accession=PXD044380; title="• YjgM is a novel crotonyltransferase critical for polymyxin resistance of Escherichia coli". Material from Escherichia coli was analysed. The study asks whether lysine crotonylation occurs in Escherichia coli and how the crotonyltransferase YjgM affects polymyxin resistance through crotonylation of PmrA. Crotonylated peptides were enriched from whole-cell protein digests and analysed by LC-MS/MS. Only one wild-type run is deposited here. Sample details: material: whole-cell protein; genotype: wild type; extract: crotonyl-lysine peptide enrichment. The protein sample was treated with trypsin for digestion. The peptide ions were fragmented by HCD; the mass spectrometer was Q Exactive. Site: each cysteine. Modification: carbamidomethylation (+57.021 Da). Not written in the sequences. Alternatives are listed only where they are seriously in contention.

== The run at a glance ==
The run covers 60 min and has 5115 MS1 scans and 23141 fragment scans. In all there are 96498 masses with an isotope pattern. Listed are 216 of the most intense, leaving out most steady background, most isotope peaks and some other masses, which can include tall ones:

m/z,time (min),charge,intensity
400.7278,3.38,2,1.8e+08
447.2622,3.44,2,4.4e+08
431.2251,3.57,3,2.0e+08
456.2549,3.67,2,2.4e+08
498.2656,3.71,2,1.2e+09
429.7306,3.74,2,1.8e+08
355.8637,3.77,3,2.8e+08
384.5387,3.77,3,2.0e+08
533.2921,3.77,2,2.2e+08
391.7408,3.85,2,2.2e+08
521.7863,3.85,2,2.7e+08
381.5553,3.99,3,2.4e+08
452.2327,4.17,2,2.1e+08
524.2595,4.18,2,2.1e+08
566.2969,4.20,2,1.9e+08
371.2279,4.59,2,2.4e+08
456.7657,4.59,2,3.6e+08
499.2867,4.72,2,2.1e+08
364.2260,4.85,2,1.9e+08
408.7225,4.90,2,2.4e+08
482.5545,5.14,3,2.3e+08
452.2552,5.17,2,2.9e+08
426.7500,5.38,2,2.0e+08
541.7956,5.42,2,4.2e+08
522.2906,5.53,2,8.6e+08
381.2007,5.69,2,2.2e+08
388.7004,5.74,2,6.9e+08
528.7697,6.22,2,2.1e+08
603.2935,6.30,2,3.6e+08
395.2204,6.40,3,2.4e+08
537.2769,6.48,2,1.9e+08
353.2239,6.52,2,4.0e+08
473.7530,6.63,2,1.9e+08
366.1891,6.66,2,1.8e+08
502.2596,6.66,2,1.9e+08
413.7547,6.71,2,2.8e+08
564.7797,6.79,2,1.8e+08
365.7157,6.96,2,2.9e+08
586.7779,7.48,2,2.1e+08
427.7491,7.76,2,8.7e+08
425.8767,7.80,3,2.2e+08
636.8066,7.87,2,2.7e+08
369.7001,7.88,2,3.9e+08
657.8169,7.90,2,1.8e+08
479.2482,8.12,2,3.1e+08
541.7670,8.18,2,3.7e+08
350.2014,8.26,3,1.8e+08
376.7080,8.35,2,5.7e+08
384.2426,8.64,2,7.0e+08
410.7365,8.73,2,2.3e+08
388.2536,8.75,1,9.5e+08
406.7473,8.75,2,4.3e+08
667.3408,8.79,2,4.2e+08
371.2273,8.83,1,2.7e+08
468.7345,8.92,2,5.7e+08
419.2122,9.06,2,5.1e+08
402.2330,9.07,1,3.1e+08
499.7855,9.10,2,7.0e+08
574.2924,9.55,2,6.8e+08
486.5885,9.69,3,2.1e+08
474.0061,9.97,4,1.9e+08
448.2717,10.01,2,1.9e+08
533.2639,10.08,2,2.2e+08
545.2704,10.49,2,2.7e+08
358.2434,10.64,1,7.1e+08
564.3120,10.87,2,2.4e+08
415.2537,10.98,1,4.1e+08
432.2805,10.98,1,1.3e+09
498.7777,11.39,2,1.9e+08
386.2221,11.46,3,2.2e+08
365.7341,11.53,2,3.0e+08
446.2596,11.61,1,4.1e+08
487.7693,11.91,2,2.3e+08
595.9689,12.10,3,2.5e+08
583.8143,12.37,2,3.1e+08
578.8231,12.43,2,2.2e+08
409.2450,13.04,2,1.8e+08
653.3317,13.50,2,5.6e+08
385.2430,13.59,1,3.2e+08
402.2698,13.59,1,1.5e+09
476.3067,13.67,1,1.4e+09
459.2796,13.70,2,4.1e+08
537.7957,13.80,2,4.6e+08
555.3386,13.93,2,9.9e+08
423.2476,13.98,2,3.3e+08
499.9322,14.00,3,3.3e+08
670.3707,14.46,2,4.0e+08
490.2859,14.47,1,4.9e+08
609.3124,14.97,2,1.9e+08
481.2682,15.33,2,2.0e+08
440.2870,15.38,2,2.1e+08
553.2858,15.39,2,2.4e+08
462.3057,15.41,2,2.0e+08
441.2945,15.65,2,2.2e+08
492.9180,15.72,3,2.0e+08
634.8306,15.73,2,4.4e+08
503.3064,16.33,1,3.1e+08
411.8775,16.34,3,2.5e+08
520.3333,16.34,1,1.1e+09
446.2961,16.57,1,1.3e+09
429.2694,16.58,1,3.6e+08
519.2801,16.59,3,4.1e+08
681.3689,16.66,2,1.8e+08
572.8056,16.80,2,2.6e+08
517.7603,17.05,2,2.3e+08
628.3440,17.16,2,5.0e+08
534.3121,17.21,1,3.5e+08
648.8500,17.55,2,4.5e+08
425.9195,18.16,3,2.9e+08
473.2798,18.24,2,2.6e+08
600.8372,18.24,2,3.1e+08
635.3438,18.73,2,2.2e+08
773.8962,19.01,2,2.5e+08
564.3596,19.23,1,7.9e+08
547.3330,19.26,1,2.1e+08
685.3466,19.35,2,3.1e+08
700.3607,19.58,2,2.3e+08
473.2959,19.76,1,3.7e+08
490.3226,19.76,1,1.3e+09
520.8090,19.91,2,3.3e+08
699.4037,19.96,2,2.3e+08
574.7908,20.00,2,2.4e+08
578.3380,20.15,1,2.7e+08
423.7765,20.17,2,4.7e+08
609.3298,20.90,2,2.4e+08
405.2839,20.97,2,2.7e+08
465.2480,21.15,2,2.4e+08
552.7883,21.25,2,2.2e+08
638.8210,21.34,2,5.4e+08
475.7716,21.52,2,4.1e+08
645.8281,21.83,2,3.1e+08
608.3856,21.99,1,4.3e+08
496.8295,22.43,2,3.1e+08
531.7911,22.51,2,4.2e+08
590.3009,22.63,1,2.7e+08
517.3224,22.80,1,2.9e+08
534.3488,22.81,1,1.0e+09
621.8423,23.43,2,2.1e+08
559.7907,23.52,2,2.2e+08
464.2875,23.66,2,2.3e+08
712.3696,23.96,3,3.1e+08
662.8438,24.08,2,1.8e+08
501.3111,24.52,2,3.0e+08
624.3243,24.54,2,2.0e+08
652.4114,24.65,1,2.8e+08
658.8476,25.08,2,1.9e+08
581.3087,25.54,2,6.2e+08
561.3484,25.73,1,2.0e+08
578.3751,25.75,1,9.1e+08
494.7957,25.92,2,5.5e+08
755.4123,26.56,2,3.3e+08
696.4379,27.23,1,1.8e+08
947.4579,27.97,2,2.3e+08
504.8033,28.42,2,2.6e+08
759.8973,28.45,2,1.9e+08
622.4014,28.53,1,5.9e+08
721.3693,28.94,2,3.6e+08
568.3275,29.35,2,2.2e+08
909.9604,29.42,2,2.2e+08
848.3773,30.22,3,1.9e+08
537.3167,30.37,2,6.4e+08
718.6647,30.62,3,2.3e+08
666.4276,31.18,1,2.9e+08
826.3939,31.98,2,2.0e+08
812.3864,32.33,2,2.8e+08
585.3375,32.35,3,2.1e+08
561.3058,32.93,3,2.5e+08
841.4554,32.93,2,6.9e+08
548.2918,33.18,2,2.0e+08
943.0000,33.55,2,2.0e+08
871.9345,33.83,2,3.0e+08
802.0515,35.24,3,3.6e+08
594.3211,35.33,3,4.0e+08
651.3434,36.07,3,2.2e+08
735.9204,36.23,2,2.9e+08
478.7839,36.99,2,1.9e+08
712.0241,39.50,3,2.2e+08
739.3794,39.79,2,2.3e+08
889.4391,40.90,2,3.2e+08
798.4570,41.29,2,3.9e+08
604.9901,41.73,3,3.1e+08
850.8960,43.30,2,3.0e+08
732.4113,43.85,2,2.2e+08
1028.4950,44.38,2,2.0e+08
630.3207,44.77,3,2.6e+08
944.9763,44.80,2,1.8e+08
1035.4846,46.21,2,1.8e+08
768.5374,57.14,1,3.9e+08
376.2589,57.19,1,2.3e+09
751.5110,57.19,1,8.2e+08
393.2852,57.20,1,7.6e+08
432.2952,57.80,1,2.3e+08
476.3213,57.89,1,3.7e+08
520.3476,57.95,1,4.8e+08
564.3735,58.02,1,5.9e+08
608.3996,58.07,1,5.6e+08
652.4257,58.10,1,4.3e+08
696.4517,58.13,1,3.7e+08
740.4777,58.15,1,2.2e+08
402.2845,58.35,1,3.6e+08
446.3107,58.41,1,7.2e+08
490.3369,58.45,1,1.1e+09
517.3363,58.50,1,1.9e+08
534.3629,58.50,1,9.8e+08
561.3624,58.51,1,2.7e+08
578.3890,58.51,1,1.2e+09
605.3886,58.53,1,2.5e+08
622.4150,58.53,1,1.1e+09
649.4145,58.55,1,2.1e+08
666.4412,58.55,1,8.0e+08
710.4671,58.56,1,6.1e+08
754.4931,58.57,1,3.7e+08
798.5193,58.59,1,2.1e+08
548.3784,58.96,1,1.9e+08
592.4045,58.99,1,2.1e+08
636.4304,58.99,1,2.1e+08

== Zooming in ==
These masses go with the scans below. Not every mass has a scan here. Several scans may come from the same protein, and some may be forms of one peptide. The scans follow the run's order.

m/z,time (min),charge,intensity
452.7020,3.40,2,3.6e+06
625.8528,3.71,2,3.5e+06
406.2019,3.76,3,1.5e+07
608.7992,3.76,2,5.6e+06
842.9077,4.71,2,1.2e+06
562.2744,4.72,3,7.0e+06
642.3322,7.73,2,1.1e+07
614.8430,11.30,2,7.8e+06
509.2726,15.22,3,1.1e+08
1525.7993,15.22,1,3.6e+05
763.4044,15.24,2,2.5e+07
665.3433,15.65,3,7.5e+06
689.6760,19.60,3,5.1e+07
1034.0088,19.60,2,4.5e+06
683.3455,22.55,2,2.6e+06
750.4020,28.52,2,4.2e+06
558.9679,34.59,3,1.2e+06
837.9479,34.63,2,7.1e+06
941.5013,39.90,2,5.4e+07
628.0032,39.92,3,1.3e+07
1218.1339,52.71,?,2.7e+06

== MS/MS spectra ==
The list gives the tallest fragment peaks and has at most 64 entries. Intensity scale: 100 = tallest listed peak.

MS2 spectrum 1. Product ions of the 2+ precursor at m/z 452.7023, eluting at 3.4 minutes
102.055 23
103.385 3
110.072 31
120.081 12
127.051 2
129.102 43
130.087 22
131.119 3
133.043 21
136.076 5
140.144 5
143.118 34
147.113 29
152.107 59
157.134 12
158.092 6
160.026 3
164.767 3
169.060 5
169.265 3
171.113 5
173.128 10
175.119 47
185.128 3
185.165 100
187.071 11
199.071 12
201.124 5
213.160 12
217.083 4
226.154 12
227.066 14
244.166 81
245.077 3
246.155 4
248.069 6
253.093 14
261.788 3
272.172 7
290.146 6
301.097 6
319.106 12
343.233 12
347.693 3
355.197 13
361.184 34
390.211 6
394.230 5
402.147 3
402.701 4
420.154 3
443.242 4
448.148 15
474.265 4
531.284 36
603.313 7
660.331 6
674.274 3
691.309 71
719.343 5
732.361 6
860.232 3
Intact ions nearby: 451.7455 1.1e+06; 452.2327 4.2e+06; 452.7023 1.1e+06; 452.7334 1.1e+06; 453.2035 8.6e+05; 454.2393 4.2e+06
First choice: EDEGLADR
Estimated confidence: very likely, 95%
Peak annotations:
102.055 → a1
158.092 → y1-NH3
175.119 → y1
217.083 → a2
227.066 → b2-H2O
245.077 → b2
290.146 → y2
361.184 → y3
474.265 → y4
531.284 → y5
660.331 → y6

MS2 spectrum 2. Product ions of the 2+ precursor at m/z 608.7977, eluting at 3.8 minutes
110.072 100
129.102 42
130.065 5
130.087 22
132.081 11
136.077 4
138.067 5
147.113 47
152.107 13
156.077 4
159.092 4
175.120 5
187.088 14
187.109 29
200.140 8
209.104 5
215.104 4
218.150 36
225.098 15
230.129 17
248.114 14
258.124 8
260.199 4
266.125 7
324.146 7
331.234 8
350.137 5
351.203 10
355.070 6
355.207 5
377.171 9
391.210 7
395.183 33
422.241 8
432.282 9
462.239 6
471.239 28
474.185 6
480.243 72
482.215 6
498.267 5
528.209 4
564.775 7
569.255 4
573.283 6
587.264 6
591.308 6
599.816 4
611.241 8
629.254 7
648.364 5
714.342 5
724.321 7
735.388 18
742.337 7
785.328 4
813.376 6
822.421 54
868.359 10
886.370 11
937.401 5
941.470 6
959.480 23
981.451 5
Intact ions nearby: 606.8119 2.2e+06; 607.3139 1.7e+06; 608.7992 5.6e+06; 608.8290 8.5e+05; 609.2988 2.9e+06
First choice: AWHSSSETIAK
Estimated confidence: very likely, 90%
Peak annotations:
110.072 → immonium H
129.102 → y1-H2O
130.087 → y1-NH3
147.113 → y1
159.092 → immonium W
200.140 → y2-H2O
218.150 → y2
225.098 → int HS
230.129 → a2
258.124 → b2
324.146 → int WH
331.234 → y3
377.171 → b3-H2O
395.183 → b3
432.282 → y4
471.239 → y9-H2O²⁺
480.243 → y9²⁺
482.215 → b4
564.775 → y10-NH3²⁺
573.283 → y10²⁺
735.388 → y7
785.328 → b7
822.421 → y8
868.359 → b8-H2O
886.370 → b8
941.470 → y9-H2O
959.480 → y9
981.451 → b9-H2O

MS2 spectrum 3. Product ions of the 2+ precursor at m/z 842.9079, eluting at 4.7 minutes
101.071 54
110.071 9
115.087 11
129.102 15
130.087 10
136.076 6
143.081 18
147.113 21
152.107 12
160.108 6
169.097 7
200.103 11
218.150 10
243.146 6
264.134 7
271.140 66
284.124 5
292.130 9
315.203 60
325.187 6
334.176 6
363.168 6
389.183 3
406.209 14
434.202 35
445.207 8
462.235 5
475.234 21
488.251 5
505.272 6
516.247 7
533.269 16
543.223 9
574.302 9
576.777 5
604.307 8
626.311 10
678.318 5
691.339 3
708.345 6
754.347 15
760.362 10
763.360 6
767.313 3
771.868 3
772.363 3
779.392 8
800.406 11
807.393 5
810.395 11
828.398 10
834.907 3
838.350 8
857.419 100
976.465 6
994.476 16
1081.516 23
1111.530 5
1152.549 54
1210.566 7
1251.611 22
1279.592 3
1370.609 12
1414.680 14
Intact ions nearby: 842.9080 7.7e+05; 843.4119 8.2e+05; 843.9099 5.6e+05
First choice: AAQYVASHPGEVCPAK
Estimated confidence: near certain, 99%
Peak annotations:
101.071 → immonium Q
110.071 → immonium H
115.087 → a2
129.102 → y1-H2O
130.087 → y1-NH3
136.076 → immonium Y
143.081 → b2
147.113 → y1
169.097 → int PA
200.103 → int AQ
218.150 → y2
243.146 → a3
264.134 → int QY-CO
271.140 → b3
284.124 → int PGE
292.130 → int QY
315.203 → y3
334.176 → int YVA
363.168 → int AQY
406.209 → a4
434.202 → b4
462.235 → int AQYV
475.234 → y4
516.247 → b5-NH3
533.269 → b5
543.223 → int PGEVC
574.302 → y5
576.777 → y11²⁺
604.307 → b6
626.311 → y12²⁺
691.339 → b7
760.362 → y7
763.360 → y14-NH3²⁺
771.868 → y14²⁺
772.363 → y14²⁺ M+1
800.406 → a8
807.393 → y15²⁺
810.395 → b8-H2O
828.398 → b8
857.419 → y8
976.465 → y9-H2O
994.476 → y9
1081.516 → y10
1111.530 → b11
1152.549 → y11
1210.566 → b12
1251.611 → y12
1370.609 → b13
1414.680 → y13

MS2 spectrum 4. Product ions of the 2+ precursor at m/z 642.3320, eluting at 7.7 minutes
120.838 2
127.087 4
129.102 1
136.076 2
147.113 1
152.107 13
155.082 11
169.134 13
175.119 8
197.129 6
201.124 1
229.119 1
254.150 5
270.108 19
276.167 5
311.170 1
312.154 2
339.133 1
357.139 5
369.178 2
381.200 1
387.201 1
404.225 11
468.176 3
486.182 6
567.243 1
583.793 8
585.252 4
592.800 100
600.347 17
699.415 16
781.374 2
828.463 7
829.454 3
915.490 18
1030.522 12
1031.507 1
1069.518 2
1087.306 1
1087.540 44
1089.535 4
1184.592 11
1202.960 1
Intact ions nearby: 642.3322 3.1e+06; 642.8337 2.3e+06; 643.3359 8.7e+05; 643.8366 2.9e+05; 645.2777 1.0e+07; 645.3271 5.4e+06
First choice: VPGDSEVK[+68.0262]QTR
Estimated confidence: near certain, 99%
Peak annotations:
127.087 → int PG-CO
155.082 → int PG
169.134 → a2
175.119 → y1
197.129 → b2
201.124 → int EV-CO
229.119 → int EV
254.150 → b3
270.108 → int PGD
276.167 → y2
357.139 → int PGDS
369.178 → b4
387.201 → y3-NH3
404.225 → y3
486.182 → int PGDSE
567.243 → b6-H2O
583.793 → y10-H2O²⁺
585.252 → b6
592.800 → y10²⁺
600.347 → y4
699.415 → y5
828.463 → y6
915.490 → y7
1030.522 → y8
1087.540 → y9
1184.592 → y10

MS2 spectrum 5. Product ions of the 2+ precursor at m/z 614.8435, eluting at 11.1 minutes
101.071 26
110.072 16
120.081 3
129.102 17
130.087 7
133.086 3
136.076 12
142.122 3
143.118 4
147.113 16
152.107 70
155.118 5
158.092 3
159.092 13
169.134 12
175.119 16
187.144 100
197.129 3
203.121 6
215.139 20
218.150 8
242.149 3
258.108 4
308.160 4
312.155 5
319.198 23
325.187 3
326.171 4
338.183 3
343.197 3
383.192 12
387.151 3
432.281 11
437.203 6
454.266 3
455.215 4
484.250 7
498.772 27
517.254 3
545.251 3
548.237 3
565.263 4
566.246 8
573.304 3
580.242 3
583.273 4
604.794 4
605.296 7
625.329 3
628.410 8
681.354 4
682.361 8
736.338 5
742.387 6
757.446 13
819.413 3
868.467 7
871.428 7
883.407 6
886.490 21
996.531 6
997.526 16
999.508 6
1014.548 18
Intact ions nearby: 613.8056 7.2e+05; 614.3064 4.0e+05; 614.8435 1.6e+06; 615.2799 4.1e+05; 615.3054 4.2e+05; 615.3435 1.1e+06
First choice: TLQEEK[+68.0262]ITAK
Estimated confidence: near certain, 99%
Peak annotations:
101.071 → immonium Q
129.102 → y1-H2O
130.087 → y1-NH3
147.113 → y1
187.144 → a2
197.129 → b2-H2O
215.139 → b2
218.150 → y2
242.149 → int LQ
258.108 → int QE
319.198 → y3
325.187 → b3-H2O
326.171 → b3-NH3
343.197 → b3
387.151 → int QEE
432.281 → y4
455.215 → b4-NH3
498.772 → y8-H2O²⁺
583.273 → b5-H2O
628.410 → y5
757.446 → y6
886.490 → y7
996.531 → y8-H2O
997.526 → y8-NH3
1014.548 → y8

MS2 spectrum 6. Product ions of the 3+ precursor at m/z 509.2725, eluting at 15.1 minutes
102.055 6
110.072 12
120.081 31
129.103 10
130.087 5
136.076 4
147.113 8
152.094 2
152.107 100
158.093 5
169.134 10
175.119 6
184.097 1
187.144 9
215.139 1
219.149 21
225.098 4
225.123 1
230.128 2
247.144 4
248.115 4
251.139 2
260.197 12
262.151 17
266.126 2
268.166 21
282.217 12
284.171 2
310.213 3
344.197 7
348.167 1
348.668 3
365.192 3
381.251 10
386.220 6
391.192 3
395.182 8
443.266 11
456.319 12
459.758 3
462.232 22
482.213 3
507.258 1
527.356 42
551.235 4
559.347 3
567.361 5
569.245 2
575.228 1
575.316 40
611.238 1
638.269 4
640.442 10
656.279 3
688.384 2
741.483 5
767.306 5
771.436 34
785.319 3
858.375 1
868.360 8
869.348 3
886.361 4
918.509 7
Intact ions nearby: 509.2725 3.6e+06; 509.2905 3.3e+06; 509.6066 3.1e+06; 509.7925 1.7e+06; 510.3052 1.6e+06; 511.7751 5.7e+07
Compared with scan 2, this peptide measures about 309.21 Da heavier. Recurring here: scan 2's b3, b4, b7, b8 and y1. Moved by the same mass: that scan's y2 to 527.356 (y4 here), y3 to 640.442 (y5 here), y4 to 741.483 (y6 here).
First choice: AWHSSSETIAK[+68.0262]IK
Estimated confidence: near certain, 99%
Peak annotations:
102.055 → immonium E
110.072 → immonium H
129.103 → y1-H2O
130.087 → y1-NH3
147.113 → y1
230.128 → a2
260.197 → y2
381.251 → int IAK[+68.0262]
395.182 → b3
456.319 → y3
482.213 → b4
527.356 → y4
551.235 → b5-H2O
569.245 → b5
638.269 → b6-H2O
640.442 → y5
656.279 → b6
741.483 → y6
767.306 → b7-H2O
785.319 → b7
858.375 → a8
868.360 → b8-H2O
886.361 → b8

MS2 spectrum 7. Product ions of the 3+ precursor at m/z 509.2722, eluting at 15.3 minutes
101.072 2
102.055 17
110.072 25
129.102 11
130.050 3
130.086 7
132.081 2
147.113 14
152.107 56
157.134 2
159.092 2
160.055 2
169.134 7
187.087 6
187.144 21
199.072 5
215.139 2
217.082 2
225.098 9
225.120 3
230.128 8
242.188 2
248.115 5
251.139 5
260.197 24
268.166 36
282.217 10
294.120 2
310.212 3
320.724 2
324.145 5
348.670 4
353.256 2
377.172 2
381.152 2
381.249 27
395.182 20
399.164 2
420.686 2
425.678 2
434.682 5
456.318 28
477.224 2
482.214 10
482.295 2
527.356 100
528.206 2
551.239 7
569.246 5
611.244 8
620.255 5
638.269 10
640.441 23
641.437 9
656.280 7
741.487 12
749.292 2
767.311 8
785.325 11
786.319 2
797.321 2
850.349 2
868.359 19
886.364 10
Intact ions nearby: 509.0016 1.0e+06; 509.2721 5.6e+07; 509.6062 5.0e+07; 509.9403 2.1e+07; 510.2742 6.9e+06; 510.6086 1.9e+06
Same precursor as scan 6 and at about the same time. Shared peaks include scan 6's b7, b8, y1, y2, y3, y4, y5 and y6.
First choice: AWHSSSETIAK[+68.0262]IK
Estimated confidence: near certain, 99%
Peak annotations:
102.055 → immonium E
110.072 → immonium H
129.102 → y1-H2O
130.086 → y1-NH3
147.113 → y1
159.092 → immonium W
187.144 → int TI-CO
199.072 → int SE-H2O
215.139 → int TI
217.082 → int SE
225.098 → int HS
230.128 → a2
242.188 → y2-H2O
260.197 → y2
268.166 → int AK[+68.0262]
282.217 → int K[+68.0262]I-CO
310.212 → int K[+68.0262]I
320.724 → y5²⁺
324.145 → int WH
377.172 → b3-H2O
381.249 → int IAK[+68.0262]
395.182 → b3
399.164 → int HSSS
434.682 → b8-H2O²⁺
456.318 → y3
482.214 → b4
482.295 → int TIAK[+68.0262]
527.356 → y4
551.239 → b5-H2O
569.246 → b5
638.269 → b6-H2O
640.441 → y5
656.280 → b6
741.487 → y6
767.311 → b7-H2O
785.325 → b7
868.359 → b8-H2O
886.364 → b8

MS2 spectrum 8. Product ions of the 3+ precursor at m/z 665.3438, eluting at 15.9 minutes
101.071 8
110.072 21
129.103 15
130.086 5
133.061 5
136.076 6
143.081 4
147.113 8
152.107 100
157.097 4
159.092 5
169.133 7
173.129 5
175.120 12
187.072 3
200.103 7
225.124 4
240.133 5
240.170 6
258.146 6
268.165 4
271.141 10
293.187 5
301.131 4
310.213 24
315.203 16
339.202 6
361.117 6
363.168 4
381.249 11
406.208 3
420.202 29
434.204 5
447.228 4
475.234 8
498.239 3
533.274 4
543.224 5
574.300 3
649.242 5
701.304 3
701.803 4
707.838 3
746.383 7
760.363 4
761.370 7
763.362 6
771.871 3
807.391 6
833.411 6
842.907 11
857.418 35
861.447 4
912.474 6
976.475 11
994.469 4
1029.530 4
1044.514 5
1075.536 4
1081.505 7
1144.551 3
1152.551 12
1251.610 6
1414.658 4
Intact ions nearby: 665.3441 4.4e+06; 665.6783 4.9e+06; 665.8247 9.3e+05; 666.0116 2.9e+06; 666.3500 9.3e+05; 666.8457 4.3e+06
Against scan 3, this peptide measures about 309.21 Da heavier. Shared peaks include scan 3's y7, y8, y9, y10, y11, y12, y14²⁺ and y15²⁺.
First choice: IK[+68.0262]AAQYVASHPGEVCPAK
Estimated confidence: near certain, 99%
Peak annotations:
101.071 → immonium Q
110.072 → immonium H
129.103 → y1-H2O
130.086 → y1-NH3
136.076 → immonium Y
143.081 → int AA
147.113 → y1
187.072 → int GE
200.103 → int AQ
240.133 → int VAS-H2O
240.170 → int K[+68.0262]A-CO
258.146 → int VAS
268.165 → int K[+68.0262]A
271.141 → int AAQ
293.187 → b2-NH3
310.213 → b2
315.203 → y3
339.202 → int K[+68.0262]AA
363.168 → int AQY
381.249 → b3
420.202 → y8-H2O²⁺
434.204 → int AAQY
475.234 → y4
543.224 → int PGEVC
574.300 → y5
707.838 → y13²⁺
760.363 → y7
763.362 → y14-NH3²⁺
771.871 → y14²⁺
807.391 → y15²⁺
842.907 → y16²⁺
857.418 → y8
976.475 → y9-H2O
994.469 → y9
1081.505 → y10
1152.551 → y11
1251.610 → y12

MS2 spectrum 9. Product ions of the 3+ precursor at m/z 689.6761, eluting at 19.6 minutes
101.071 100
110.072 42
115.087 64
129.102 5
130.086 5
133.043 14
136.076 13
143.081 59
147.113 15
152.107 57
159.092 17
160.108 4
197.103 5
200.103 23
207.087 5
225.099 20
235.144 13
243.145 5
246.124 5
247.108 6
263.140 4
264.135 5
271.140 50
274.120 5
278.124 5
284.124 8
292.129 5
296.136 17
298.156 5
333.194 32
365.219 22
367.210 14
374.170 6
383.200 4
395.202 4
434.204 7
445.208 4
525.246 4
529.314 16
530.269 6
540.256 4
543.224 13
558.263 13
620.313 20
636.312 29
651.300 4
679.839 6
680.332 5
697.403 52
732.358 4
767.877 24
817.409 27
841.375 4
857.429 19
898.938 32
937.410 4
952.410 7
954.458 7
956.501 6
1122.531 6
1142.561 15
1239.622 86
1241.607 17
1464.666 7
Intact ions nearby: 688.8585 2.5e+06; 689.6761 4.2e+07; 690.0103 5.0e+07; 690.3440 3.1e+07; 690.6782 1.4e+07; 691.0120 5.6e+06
Compared with scan 3, this peptide measures about 382.21 Da heavier. Shared peaks include that scan's b2, b3, b4 and y1. Shifted by that mass: that scan's y3 to 697.403 (y5 here), y4 to 857.429 (y6 here), y5 to 956.501 (y7 here), y7 to 1142.561 (y9 here), y8 to 1239.622 (y10 here).
First choice: AAQYVASHPGEVCPAK[+68.0262]WK
Estimated confidence: near certain, 99%
Peak annotations:
101.071 → immonium Q
110.072 → immonium H
115.087 → a2
129.102 → y1-H2O
130.086 → y1-NH3
133.043 → immonium C(cam)
136.076 → immonium Y
143.081 → b2
147.113 → y1
159.092 → immonium W
197.103 → int SH-CO
200.103 → int AQ
207.087 → int SH-H2O
225.099 → int SH
235.144 → int YV-CO
243.145 → a3
263.140 → int YV
264.135 → int QY-CO
271.140 → b3
278.124 → int ASH-H2O
284.124 → int PGE
292.129 → int QY
296.136 → int ASH
333.194 → y2
365.219 → int PAK[+68.0262]
395.202 → int VASH
434.204 → b4
525.246 → int CPAK[+68.0262]
529.314 → y3
543.224 → int PGEVC
620.313 → y10²⁺
679.839 → y11-H2O²⁺
680.332 → y11-NH3²⁺
697.403 → y5
732.358 → y12²⁺
767.877 → y13²⁺
817.409 → y14²⁺
857.429 → y6
898.938 → y15²⁺
954.458 → y16-NH3²⁺
956.501 → y7
1142.561 → y9
1239.622 → y10

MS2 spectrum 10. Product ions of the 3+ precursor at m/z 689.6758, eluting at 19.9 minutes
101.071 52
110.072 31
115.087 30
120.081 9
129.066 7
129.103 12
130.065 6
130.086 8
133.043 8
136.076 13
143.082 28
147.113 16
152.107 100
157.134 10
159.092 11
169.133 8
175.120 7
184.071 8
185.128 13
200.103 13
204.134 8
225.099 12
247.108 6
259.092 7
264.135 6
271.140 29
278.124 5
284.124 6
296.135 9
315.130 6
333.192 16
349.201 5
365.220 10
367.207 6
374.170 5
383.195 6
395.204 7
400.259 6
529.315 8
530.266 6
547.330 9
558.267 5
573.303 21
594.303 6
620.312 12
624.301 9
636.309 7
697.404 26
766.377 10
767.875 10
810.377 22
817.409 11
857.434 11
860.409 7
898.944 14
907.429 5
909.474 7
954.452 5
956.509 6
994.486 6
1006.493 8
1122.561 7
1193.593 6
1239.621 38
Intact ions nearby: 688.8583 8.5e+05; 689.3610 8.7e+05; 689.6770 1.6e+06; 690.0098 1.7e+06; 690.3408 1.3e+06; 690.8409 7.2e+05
The same precursor as scan 9 and at about the same time. Recurring here: that scan's y5, y6, y7, y10, y10²⁺, y13²⁺, y14²⁺ and y15²⁺.
First choice: AAQYVASHPGEVCPAK[+68.0262]WK
Estimated confidence: near certain, 99%
Peak annotations:
101.071 → immonium Q
110.072 → immonium H
115.087 → a2
129.103 → y1-H2O
130.086 → y1-NH3
133.043 → immonium C(cam)
136.076 → immonium Y
143.082 → b2
147.113 → y1
159.092 → immonium W
200.103 → int AQ
225.099 → int SH
271.140 → b3
278.124 → int ASH-H2O
284.124 → int PGE
296.135 → int ASH
333.192 → y2
365.220 → int PAK[+68.0262]
383.195 → int PGEV
395.204 → int VASH
529.315 → y3
620.312 → y10²⁺
697.404 → y5
767.875 → y13²⁺
817.409 → y14²⁺
857.434 → y6
898.944 → y15²⁺
954.452 → y16-NH3²⁺
956.509 → y7
1239.621 → y10

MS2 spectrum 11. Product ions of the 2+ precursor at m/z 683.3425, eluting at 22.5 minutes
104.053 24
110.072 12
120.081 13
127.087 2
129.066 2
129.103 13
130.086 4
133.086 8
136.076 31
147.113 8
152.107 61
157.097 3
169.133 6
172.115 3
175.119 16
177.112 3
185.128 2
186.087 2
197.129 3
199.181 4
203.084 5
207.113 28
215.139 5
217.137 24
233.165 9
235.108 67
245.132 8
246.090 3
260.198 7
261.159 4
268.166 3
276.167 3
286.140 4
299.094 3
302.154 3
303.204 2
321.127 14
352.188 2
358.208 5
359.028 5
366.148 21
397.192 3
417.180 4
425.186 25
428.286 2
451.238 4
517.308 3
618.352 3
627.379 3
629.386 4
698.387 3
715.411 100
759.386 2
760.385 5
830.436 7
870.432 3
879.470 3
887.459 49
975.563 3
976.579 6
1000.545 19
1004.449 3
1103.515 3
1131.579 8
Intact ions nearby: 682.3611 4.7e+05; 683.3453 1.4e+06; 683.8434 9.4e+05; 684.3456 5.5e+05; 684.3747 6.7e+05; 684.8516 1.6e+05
First choice: YAMIGDPTGALTR
Estimated confidence: near certain, 99%
Peak annotations:
104.053 → immonium M
129.066 → int GA
136.076 → immonium Y
175.119 → y1
185.128 → int AL
197.129 → int LT-H2O
203.084 → int AM
207.113 → a2
215.139 → int LT
217.137 → int MI-CO
235.108 → b2
245.132 → int MI
276.167 → y2
286.140 → int IGD
302.154 → int MIG
358.208 → y7²⁺
366.148 → b3
417.180 → int MIGD
517.308 → y5
618.352 → y6
698.387 → y7-NH3
715.411 → y7
830.436 → y8
870.432 → y9-NH3
887.459 → y9
1000.545 → y10
1131.579 → y11

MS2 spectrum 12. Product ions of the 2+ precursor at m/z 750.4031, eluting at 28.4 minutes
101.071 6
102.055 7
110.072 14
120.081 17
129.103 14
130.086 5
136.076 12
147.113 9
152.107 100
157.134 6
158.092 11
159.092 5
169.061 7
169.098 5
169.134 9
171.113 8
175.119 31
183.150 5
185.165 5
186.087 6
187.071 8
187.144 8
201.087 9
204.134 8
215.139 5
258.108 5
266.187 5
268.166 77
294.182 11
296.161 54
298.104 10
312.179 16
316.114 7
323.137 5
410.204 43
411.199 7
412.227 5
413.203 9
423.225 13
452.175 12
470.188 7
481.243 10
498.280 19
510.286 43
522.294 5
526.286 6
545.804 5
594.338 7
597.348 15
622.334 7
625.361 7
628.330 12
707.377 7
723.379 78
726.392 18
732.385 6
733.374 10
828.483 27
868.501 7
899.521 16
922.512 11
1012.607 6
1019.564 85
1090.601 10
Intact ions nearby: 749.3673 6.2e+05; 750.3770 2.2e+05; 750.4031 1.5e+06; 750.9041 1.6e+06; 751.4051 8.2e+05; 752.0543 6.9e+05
First choice: EGEATLAPSLDLVGK
Estimated confidence: very likely, 90%
Peak annotations:
102.055 → a1
129.103 → y1-H2O
130.086 → y1-NH3
147.113 → y1
169.061 → b2-H2O
187.071 → b2
204.134 → y2
298.104 → b3-H2O
316.114 → b3
470.188 → b5-H2O
828.483 → y8
899.521 → y9
1012.607 → y10

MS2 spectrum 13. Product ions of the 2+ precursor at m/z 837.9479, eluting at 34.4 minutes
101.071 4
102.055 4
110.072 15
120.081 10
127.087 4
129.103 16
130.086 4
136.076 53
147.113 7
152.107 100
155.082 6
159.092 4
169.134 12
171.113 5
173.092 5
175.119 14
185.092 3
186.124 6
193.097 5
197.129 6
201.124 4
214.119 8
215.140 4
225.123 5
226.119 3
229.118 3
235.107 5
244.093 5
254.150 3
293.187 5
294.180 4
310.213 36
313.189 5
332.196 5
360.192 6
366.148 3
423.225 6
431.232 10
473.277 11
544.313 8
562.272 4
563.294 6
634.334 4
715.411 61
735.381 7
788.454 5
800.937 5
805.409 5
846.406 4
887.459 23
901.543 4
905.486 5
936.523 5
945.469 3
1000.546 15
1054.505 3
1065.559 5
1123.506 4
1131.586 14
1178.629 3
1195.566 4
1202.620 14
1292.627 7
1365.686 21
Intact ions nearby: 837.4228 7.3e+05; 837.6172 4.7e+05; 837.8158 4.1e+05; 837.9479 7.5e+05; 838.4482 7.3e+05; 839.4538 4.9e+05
Relative to scan 11, this peptide measures about 309.21 Da heavier. Recurring here: scan 11's y1, y7, y9, y10 and y11. Shifted by that mass: scan 11's b2 to 544.313 (b4 here).
First choice: IK[+68.0262]YAMIGDPTGALTR
Estimated confidence: near certain, 99%
Peak annotations:
136.076 → immonium Y
171.113 → int IG
175.119 → y1
197.129 → int LT-H2O
215.140 → int LT
235.107 → int YA
293.187 → b2-NH3
310.213 → b2
332.196 → int K[+68.0262]Y-CO
360.192 → int K[+68.0262]Y
366.148 → int YAM
431.232 → int K[+68.0262]YA
473.277 → b3
544.313 → b4
562.272 → int K[+68.0262]YAM
715.411 → y7
887.459 → y9
1000.546 → y10
1131.586 → y11
1202.620 → y12
1365.686 → y13

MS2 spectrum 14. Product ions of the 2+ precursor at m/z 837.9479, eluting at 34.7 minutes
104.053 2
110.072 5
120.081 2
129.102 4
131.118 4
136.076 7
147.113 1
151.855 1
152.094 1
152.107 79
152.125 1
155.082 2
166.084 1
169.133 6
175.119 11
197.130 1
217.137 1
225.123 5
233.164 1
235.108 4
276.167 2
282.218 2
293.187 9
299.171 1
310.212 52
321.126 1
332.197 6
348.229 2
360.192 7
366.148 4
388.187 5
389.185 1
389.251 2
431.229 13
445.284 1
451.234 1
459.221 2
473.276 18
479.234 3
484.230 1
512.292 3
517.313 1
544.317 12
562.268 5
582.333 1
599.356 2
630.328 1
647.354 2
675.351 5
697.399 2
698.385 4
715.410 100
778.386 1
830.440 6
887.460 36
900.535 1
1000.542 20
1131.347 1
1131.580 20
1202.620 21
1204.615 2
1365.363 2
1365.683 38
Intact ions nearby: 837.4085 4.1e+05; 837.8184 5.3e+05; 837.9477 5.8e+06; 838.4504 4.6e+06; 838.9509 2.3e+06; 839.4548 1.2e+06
The same precursor as scan 13 and at about the same time. Shared peaks include scan 13's b4, y1, y7, y9, y10, y11, y12 and y13.
First choice: IK[+68.0262]YAMIGDPTGALTR
Estimated confidence: near certain, 99%
Peak annotations:
104.053 → immonium M
136.076 → immonium Y
175.119 → y1
235.108 → int YA
276.167 → y2
282.218 → a2
293.187 → b2-NH3
310.212 → b2
332.197 → int K[+68.0262]Y-CO
360.192 → int K[+68.0262]Y
366.148 → int YAM
389.251 → y3
431.229 → int K[+68.0262]YA
445.284 → a3
473.276 → b3
479.234 → int YAMI
517.313 → y5
544.317 → b4
562.268 → int K[+68.0262]YAM
647.354 → a5
675.351 → b5
697.399 → y7-H2O
698.385 → y7-NH3
715.410 → y7
830.440 → y8
887.460 → y9
1000.542 → y10
1131.580 → y11
1202.620 → y12
1365.683 → y13

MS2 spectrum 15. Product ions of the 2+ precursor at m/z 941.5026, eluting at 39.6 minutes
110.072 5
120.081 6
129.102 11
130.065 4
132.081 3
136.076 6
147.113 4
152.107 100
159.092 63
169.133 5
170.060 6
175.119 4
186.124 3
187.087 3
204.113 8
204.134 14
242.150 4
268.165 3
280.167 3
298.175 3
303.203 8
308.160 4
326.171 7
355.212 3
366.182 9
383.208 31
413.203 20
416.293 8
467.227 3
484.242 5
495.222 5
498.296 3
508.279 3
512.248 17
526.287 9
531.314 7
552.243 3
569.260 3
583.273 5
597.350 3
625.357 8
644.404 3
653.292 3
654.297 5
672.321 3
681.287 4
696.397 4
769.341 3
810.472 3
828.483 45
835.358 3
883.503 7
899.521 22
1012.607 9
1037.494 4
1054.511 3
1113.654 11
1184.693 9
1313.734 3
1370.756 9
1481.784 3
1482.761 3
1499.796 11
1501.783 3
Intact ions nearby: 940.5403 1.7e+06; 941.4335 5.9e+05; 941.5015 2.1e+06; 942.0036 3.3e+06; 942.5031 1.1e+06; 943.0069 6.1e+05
Against scan 12, the neutral mass is about 382.20 Da heavier. The peaks in common include that scan's y1, y2, y8, y9 and y10.
First choice: WK[+68.0262]EGEATLAPSLDLVGK
Estimated confidence: near certain, 99%
Peak annotations:
129.102 → y1-H2O
147.113 → y1
159.092 → immonium W
186.124 → y2-H2O
204.134 → y2
280.167 → int PSL-H2O
298.175 → int PSL
303.203 → y3
308.160 → int K[+68.0262]E-H2O
326.171 → int K[+68.0262]E
355.212 → a2
366.182 → b2-NH3
383.208 → b2
413.203 → int PSLD
495.222 → b3-NH3
498.296 → y10-NH3²⁺
512.248 → b3
526.287 → int PSLDL
531.314 → y5
552.243 → b4-NH3
625.357 → int PSLDLV
644.404 → y6
681.287 → b5-NH3
810.472 → y8-H2O
828.483 → y8
899.521 → y9
1012.607 → y10
1037.494 → b9-NH3
1054.511 → b9
1113.654 → y11
1184.693 → y12
1313.734 → y13
1370.756 → y14
1481.784 → y15-H2O
1482.761 → y15-NH3
1499.796 → y15

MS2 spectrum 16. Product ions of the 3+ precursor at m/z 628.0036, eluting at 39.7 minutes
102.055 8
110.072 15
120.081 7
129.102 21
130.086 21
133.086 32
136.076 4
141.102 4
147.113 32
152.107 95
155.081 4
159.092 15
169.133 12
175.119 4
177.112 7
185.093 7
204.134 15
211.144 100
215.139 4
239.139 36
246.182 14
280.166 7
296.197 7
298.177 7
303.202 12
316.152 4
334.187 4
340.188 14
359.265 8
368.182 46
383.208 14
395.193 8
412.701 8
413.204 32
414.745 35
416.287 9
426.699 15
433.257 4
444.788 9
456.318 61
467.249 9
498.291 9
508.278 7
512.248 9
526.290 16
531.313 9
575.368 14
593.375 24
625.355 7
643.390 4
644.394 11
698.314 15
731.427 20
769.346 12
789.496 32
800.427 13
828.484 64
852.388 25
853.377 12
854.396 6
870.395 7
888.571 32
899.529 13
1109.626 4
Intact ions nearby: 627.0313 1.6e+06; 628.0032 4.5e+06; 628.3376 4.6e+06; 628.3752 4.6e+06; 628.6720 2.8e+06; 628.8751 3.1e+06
The same neutral mass as scan 15, in a different charge state and at about the same time. The peaks in common include that scan's b3, y1, y2, y3, y5, y6, y8 and y9.
First choice: WK[+68.0262]EGEATLAPSLDLVGK
Estimated confidence: near certain, 99%
Peak annotations:
102.055 → immonium E
129.102 → y1-H2O
130.086 → y1-NH3
147.113 → y1
152.107 → y3²⁺
159.092 → immonium W
185.093 → int PS
204.134 → y2
215.139 → int TL
280.166 → int PSL-H2O
298.177 → int PSL
303.202 → y3
316.152 → int SLD
383.208 → b2
413.204 → int PSLD
414.745 → y8²⁺
416.287 → y4
426.699 → b7-H2O²⁺
498.291 → y10-NH3²⁺
512.248 → b3
526.290 → int PSLDL
531.313 → y5
625.355 → int PSLDLV
644.394 → y6
698.314 → b5
731.427 → y7
769.346 → b6
828.484 → y8
852.388 → b7-H2O
853.377 → b7-NH3
870.395 → b7
899.529 → y9

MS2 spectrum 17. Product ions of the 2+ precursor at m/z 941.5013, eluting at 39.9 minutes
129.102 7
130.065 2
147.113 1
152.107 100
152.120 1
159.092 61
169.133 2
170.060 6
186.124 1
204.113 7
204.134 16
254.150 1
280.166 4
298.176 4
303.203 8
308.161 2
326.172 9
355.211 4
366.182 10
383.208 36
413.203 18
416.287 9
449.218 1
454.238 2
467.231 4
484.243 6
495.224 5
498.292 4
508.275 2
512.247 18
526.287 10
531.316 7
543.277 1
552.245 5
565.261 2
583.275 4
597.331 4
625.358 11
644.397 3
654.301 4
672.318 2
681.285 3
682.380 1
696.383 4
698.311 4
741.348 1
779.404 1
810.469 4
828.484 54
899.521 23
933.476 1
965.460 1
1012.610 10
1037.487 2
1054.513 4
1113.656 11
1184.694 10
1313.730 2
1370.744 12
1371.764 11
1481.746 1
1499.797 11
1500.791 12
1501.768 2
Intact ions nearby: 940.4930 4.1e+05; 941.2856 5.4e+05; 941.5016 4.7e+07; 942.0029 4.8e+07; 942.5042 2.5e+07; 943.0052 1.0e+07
Same neutral mass as scan 16, at another charge and at about the same time. Shared peaks include that scan's y1, y2, y3, y4, y5, y6, y8 and y9.
First choice: WK[+68.0262]EGEATLAPSLDLVGK
Estimated confidence: near certain, 99%
Peak annotations:
129.102 → y1-H2O
147.113 → y1
159.092 → immonium W
186.124 → y2-H2O
204.134 → y2
280.166 → int PSL-H2O
298.176 → int PSL
303.203 → y3
308.161 → int K[+68.0262]E-H2O
326.172 → int K[+68.0262]E
355.211 → a2
366.182 → b2-NH3
383.208 → b2
413.203 → int PSLD
416.287 → y4
495.224 → b3-NH3
498.292 → y10-NH3²⁺
512.247 → b3
526.287 → int PSLDL
531.316 → y5
552.245 → b4-NH3
625.358 → int PSLDLV
644.397 → y6
681.285 → b5-NH3
698.311 → b5
810.469 → y8-H2O
828.484 → y8
899.521 → y9
1012.610 → y10
1037.487 → b9-NH3
1054.513 → b9
1113.656 → y11
1184.694 → y12
1313.730 → y13
1370.744 → y14
1499.797 → y15
1500.791 → y15 M+1

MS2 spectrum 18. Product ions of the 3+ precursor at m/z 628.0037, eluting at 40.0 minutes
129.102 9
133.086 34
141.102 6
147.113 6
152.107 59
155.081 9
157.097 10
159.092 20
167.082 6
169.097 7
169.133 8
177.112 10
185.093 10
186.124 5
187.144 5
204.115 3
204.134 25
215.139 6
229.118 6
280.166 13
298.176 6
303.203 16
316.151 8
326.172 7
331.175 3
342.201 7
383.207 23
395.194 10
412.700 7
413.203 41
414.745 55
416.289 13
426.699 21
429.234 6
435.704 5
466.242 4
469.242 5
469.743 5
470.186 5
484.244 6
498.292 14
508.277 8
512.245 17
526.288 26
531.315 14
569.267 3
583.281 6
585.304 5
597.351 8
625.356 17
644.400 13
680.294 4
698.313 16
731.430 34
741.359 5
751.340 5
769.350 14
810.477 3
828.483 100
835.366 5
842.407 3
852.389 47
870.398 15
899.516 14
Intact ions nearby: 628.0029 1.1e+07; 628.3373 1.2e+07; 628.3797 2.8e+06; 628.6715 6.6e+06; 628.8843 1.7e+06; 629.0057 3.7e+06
The same precursor as scan 16 and at about the same time. Shared peaks include scan 16's y3²⁺, y4, y5, y6, y7, y8, y8²⁺ and y9.
First choice: WK[+68.0262]EGEATLAPSLDLVGK
Estimated confidence: near certain, 98%
Peak annotations:
129.102 → y1-H2O
141.102 → int AP-CO
147.113 → y1
152.107 → y3²⁺
157.097 → int VG
159.092 → immonium W
167.082 → int PS-H2O
169.097 → int AP
185.093 → int PS
186.124 → y2-H2O
187.144 → int TL-CO
204.134 → y2
215.139 → int TL
229.118 → int LD
280.166 → int PSL-H2O
298.176 → int PSL
303.203 → y3
316.151 → int SLD
326.172 → int K[+68.0262]E
342.201 → int LDL
383.207 → b2
413.203 → int PSLD
414.745 → y8²⁺
416.289 → y4
426.699 → b7-H2O²⁺
429.234 → int SLDL
435.704 → b7²⁺
498.292 → y10-NH3²⁺
512.245 → b3
526.288 → int PSLDL
531.315 → y5
569.267 → b4
625.356 → int PSLDLV
644.400 → y6
698.313 → b5
731.430 → y7
741.359 → a6
751.340 → b6-H2O
769.350 → b6
810.477 → y8-H2O
828.483 → y8
842.407 → a7
852.389 → b7-H2O
870.398 → b7
899.516 → y9

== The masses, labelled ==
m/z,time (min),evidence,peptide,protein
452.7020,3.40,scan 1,EDEGLADR,ahpC
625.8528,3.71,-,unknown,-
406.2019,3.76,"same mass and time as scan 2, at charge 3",AWHSSSETIAK,ahpC
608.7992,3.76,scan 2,AWHSSSETIAK,ahpC
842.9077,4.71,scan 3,AAQYVASHPGEVCPAK,ahpC
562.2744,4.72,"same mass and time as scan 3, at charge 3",AAQYVASHPGEVCPAK,ahpC
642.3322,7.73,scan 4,VPGDSEVK[+68.0262]QTR,secD
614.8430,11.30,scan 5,TLQEEK[+68.0262]ITAK,secD
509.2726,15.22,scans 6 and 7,AWHSSSETIAK[+68.0262]IK,ahpC
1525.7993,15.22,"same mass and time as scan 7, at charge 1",AWHSSSETIAK[+68.0262]IK,ahpC
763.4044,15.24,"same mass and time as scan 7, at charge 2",AWHSSSETIAK[+68.0262]IK,ahpC
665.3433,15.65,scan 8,IK[+68.0262]AAQYVASHPGEVCPAK,ahpC
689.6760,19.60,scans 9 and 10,AAQYVASHPGEVCPAK[+68.0262]WK,ahpC
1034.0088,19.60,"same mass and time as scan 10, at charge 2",AAQYVASHPGEVCPAK[+68.0262]WK,ahpC
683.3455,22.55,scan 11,YAMIGDPTGALTR,ahpC
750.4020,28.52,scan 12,EGEATLAPSLDLVGK,ahpC
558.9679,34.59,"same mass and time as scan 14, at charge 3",IK[+68.0262]YAMIGDPTGALTR,ahpC
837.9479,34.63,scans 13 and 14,IK[+68.0262]YAMIGDPTGALTR,ahpC
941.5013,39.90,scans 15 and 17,WK[+68.0262]EGEATLAPSLDLVGK,ahpC
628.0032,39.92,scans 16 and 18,WK[+68.0262]EGEATLAPSLDLVGK,ahpC
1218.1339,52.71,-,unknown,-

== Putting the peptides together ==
- Scans 1, 2, 3, 6, 7, 8, 9, 10, 11, 12, 13, 14, 15, 16, 17 and 18: 10 peptides of Alkyl hydroperoxide reductase C (ahpC, P0AE10). These scans cover residues 81-106, 113-120 and 152-186 of its 187 residues.
- Scans 4 and 5: 2 peptides of Protein translocase subunit SecD (secD, P0AG91). These scans cover residues 56-65 and 298-308 of its 615 residues.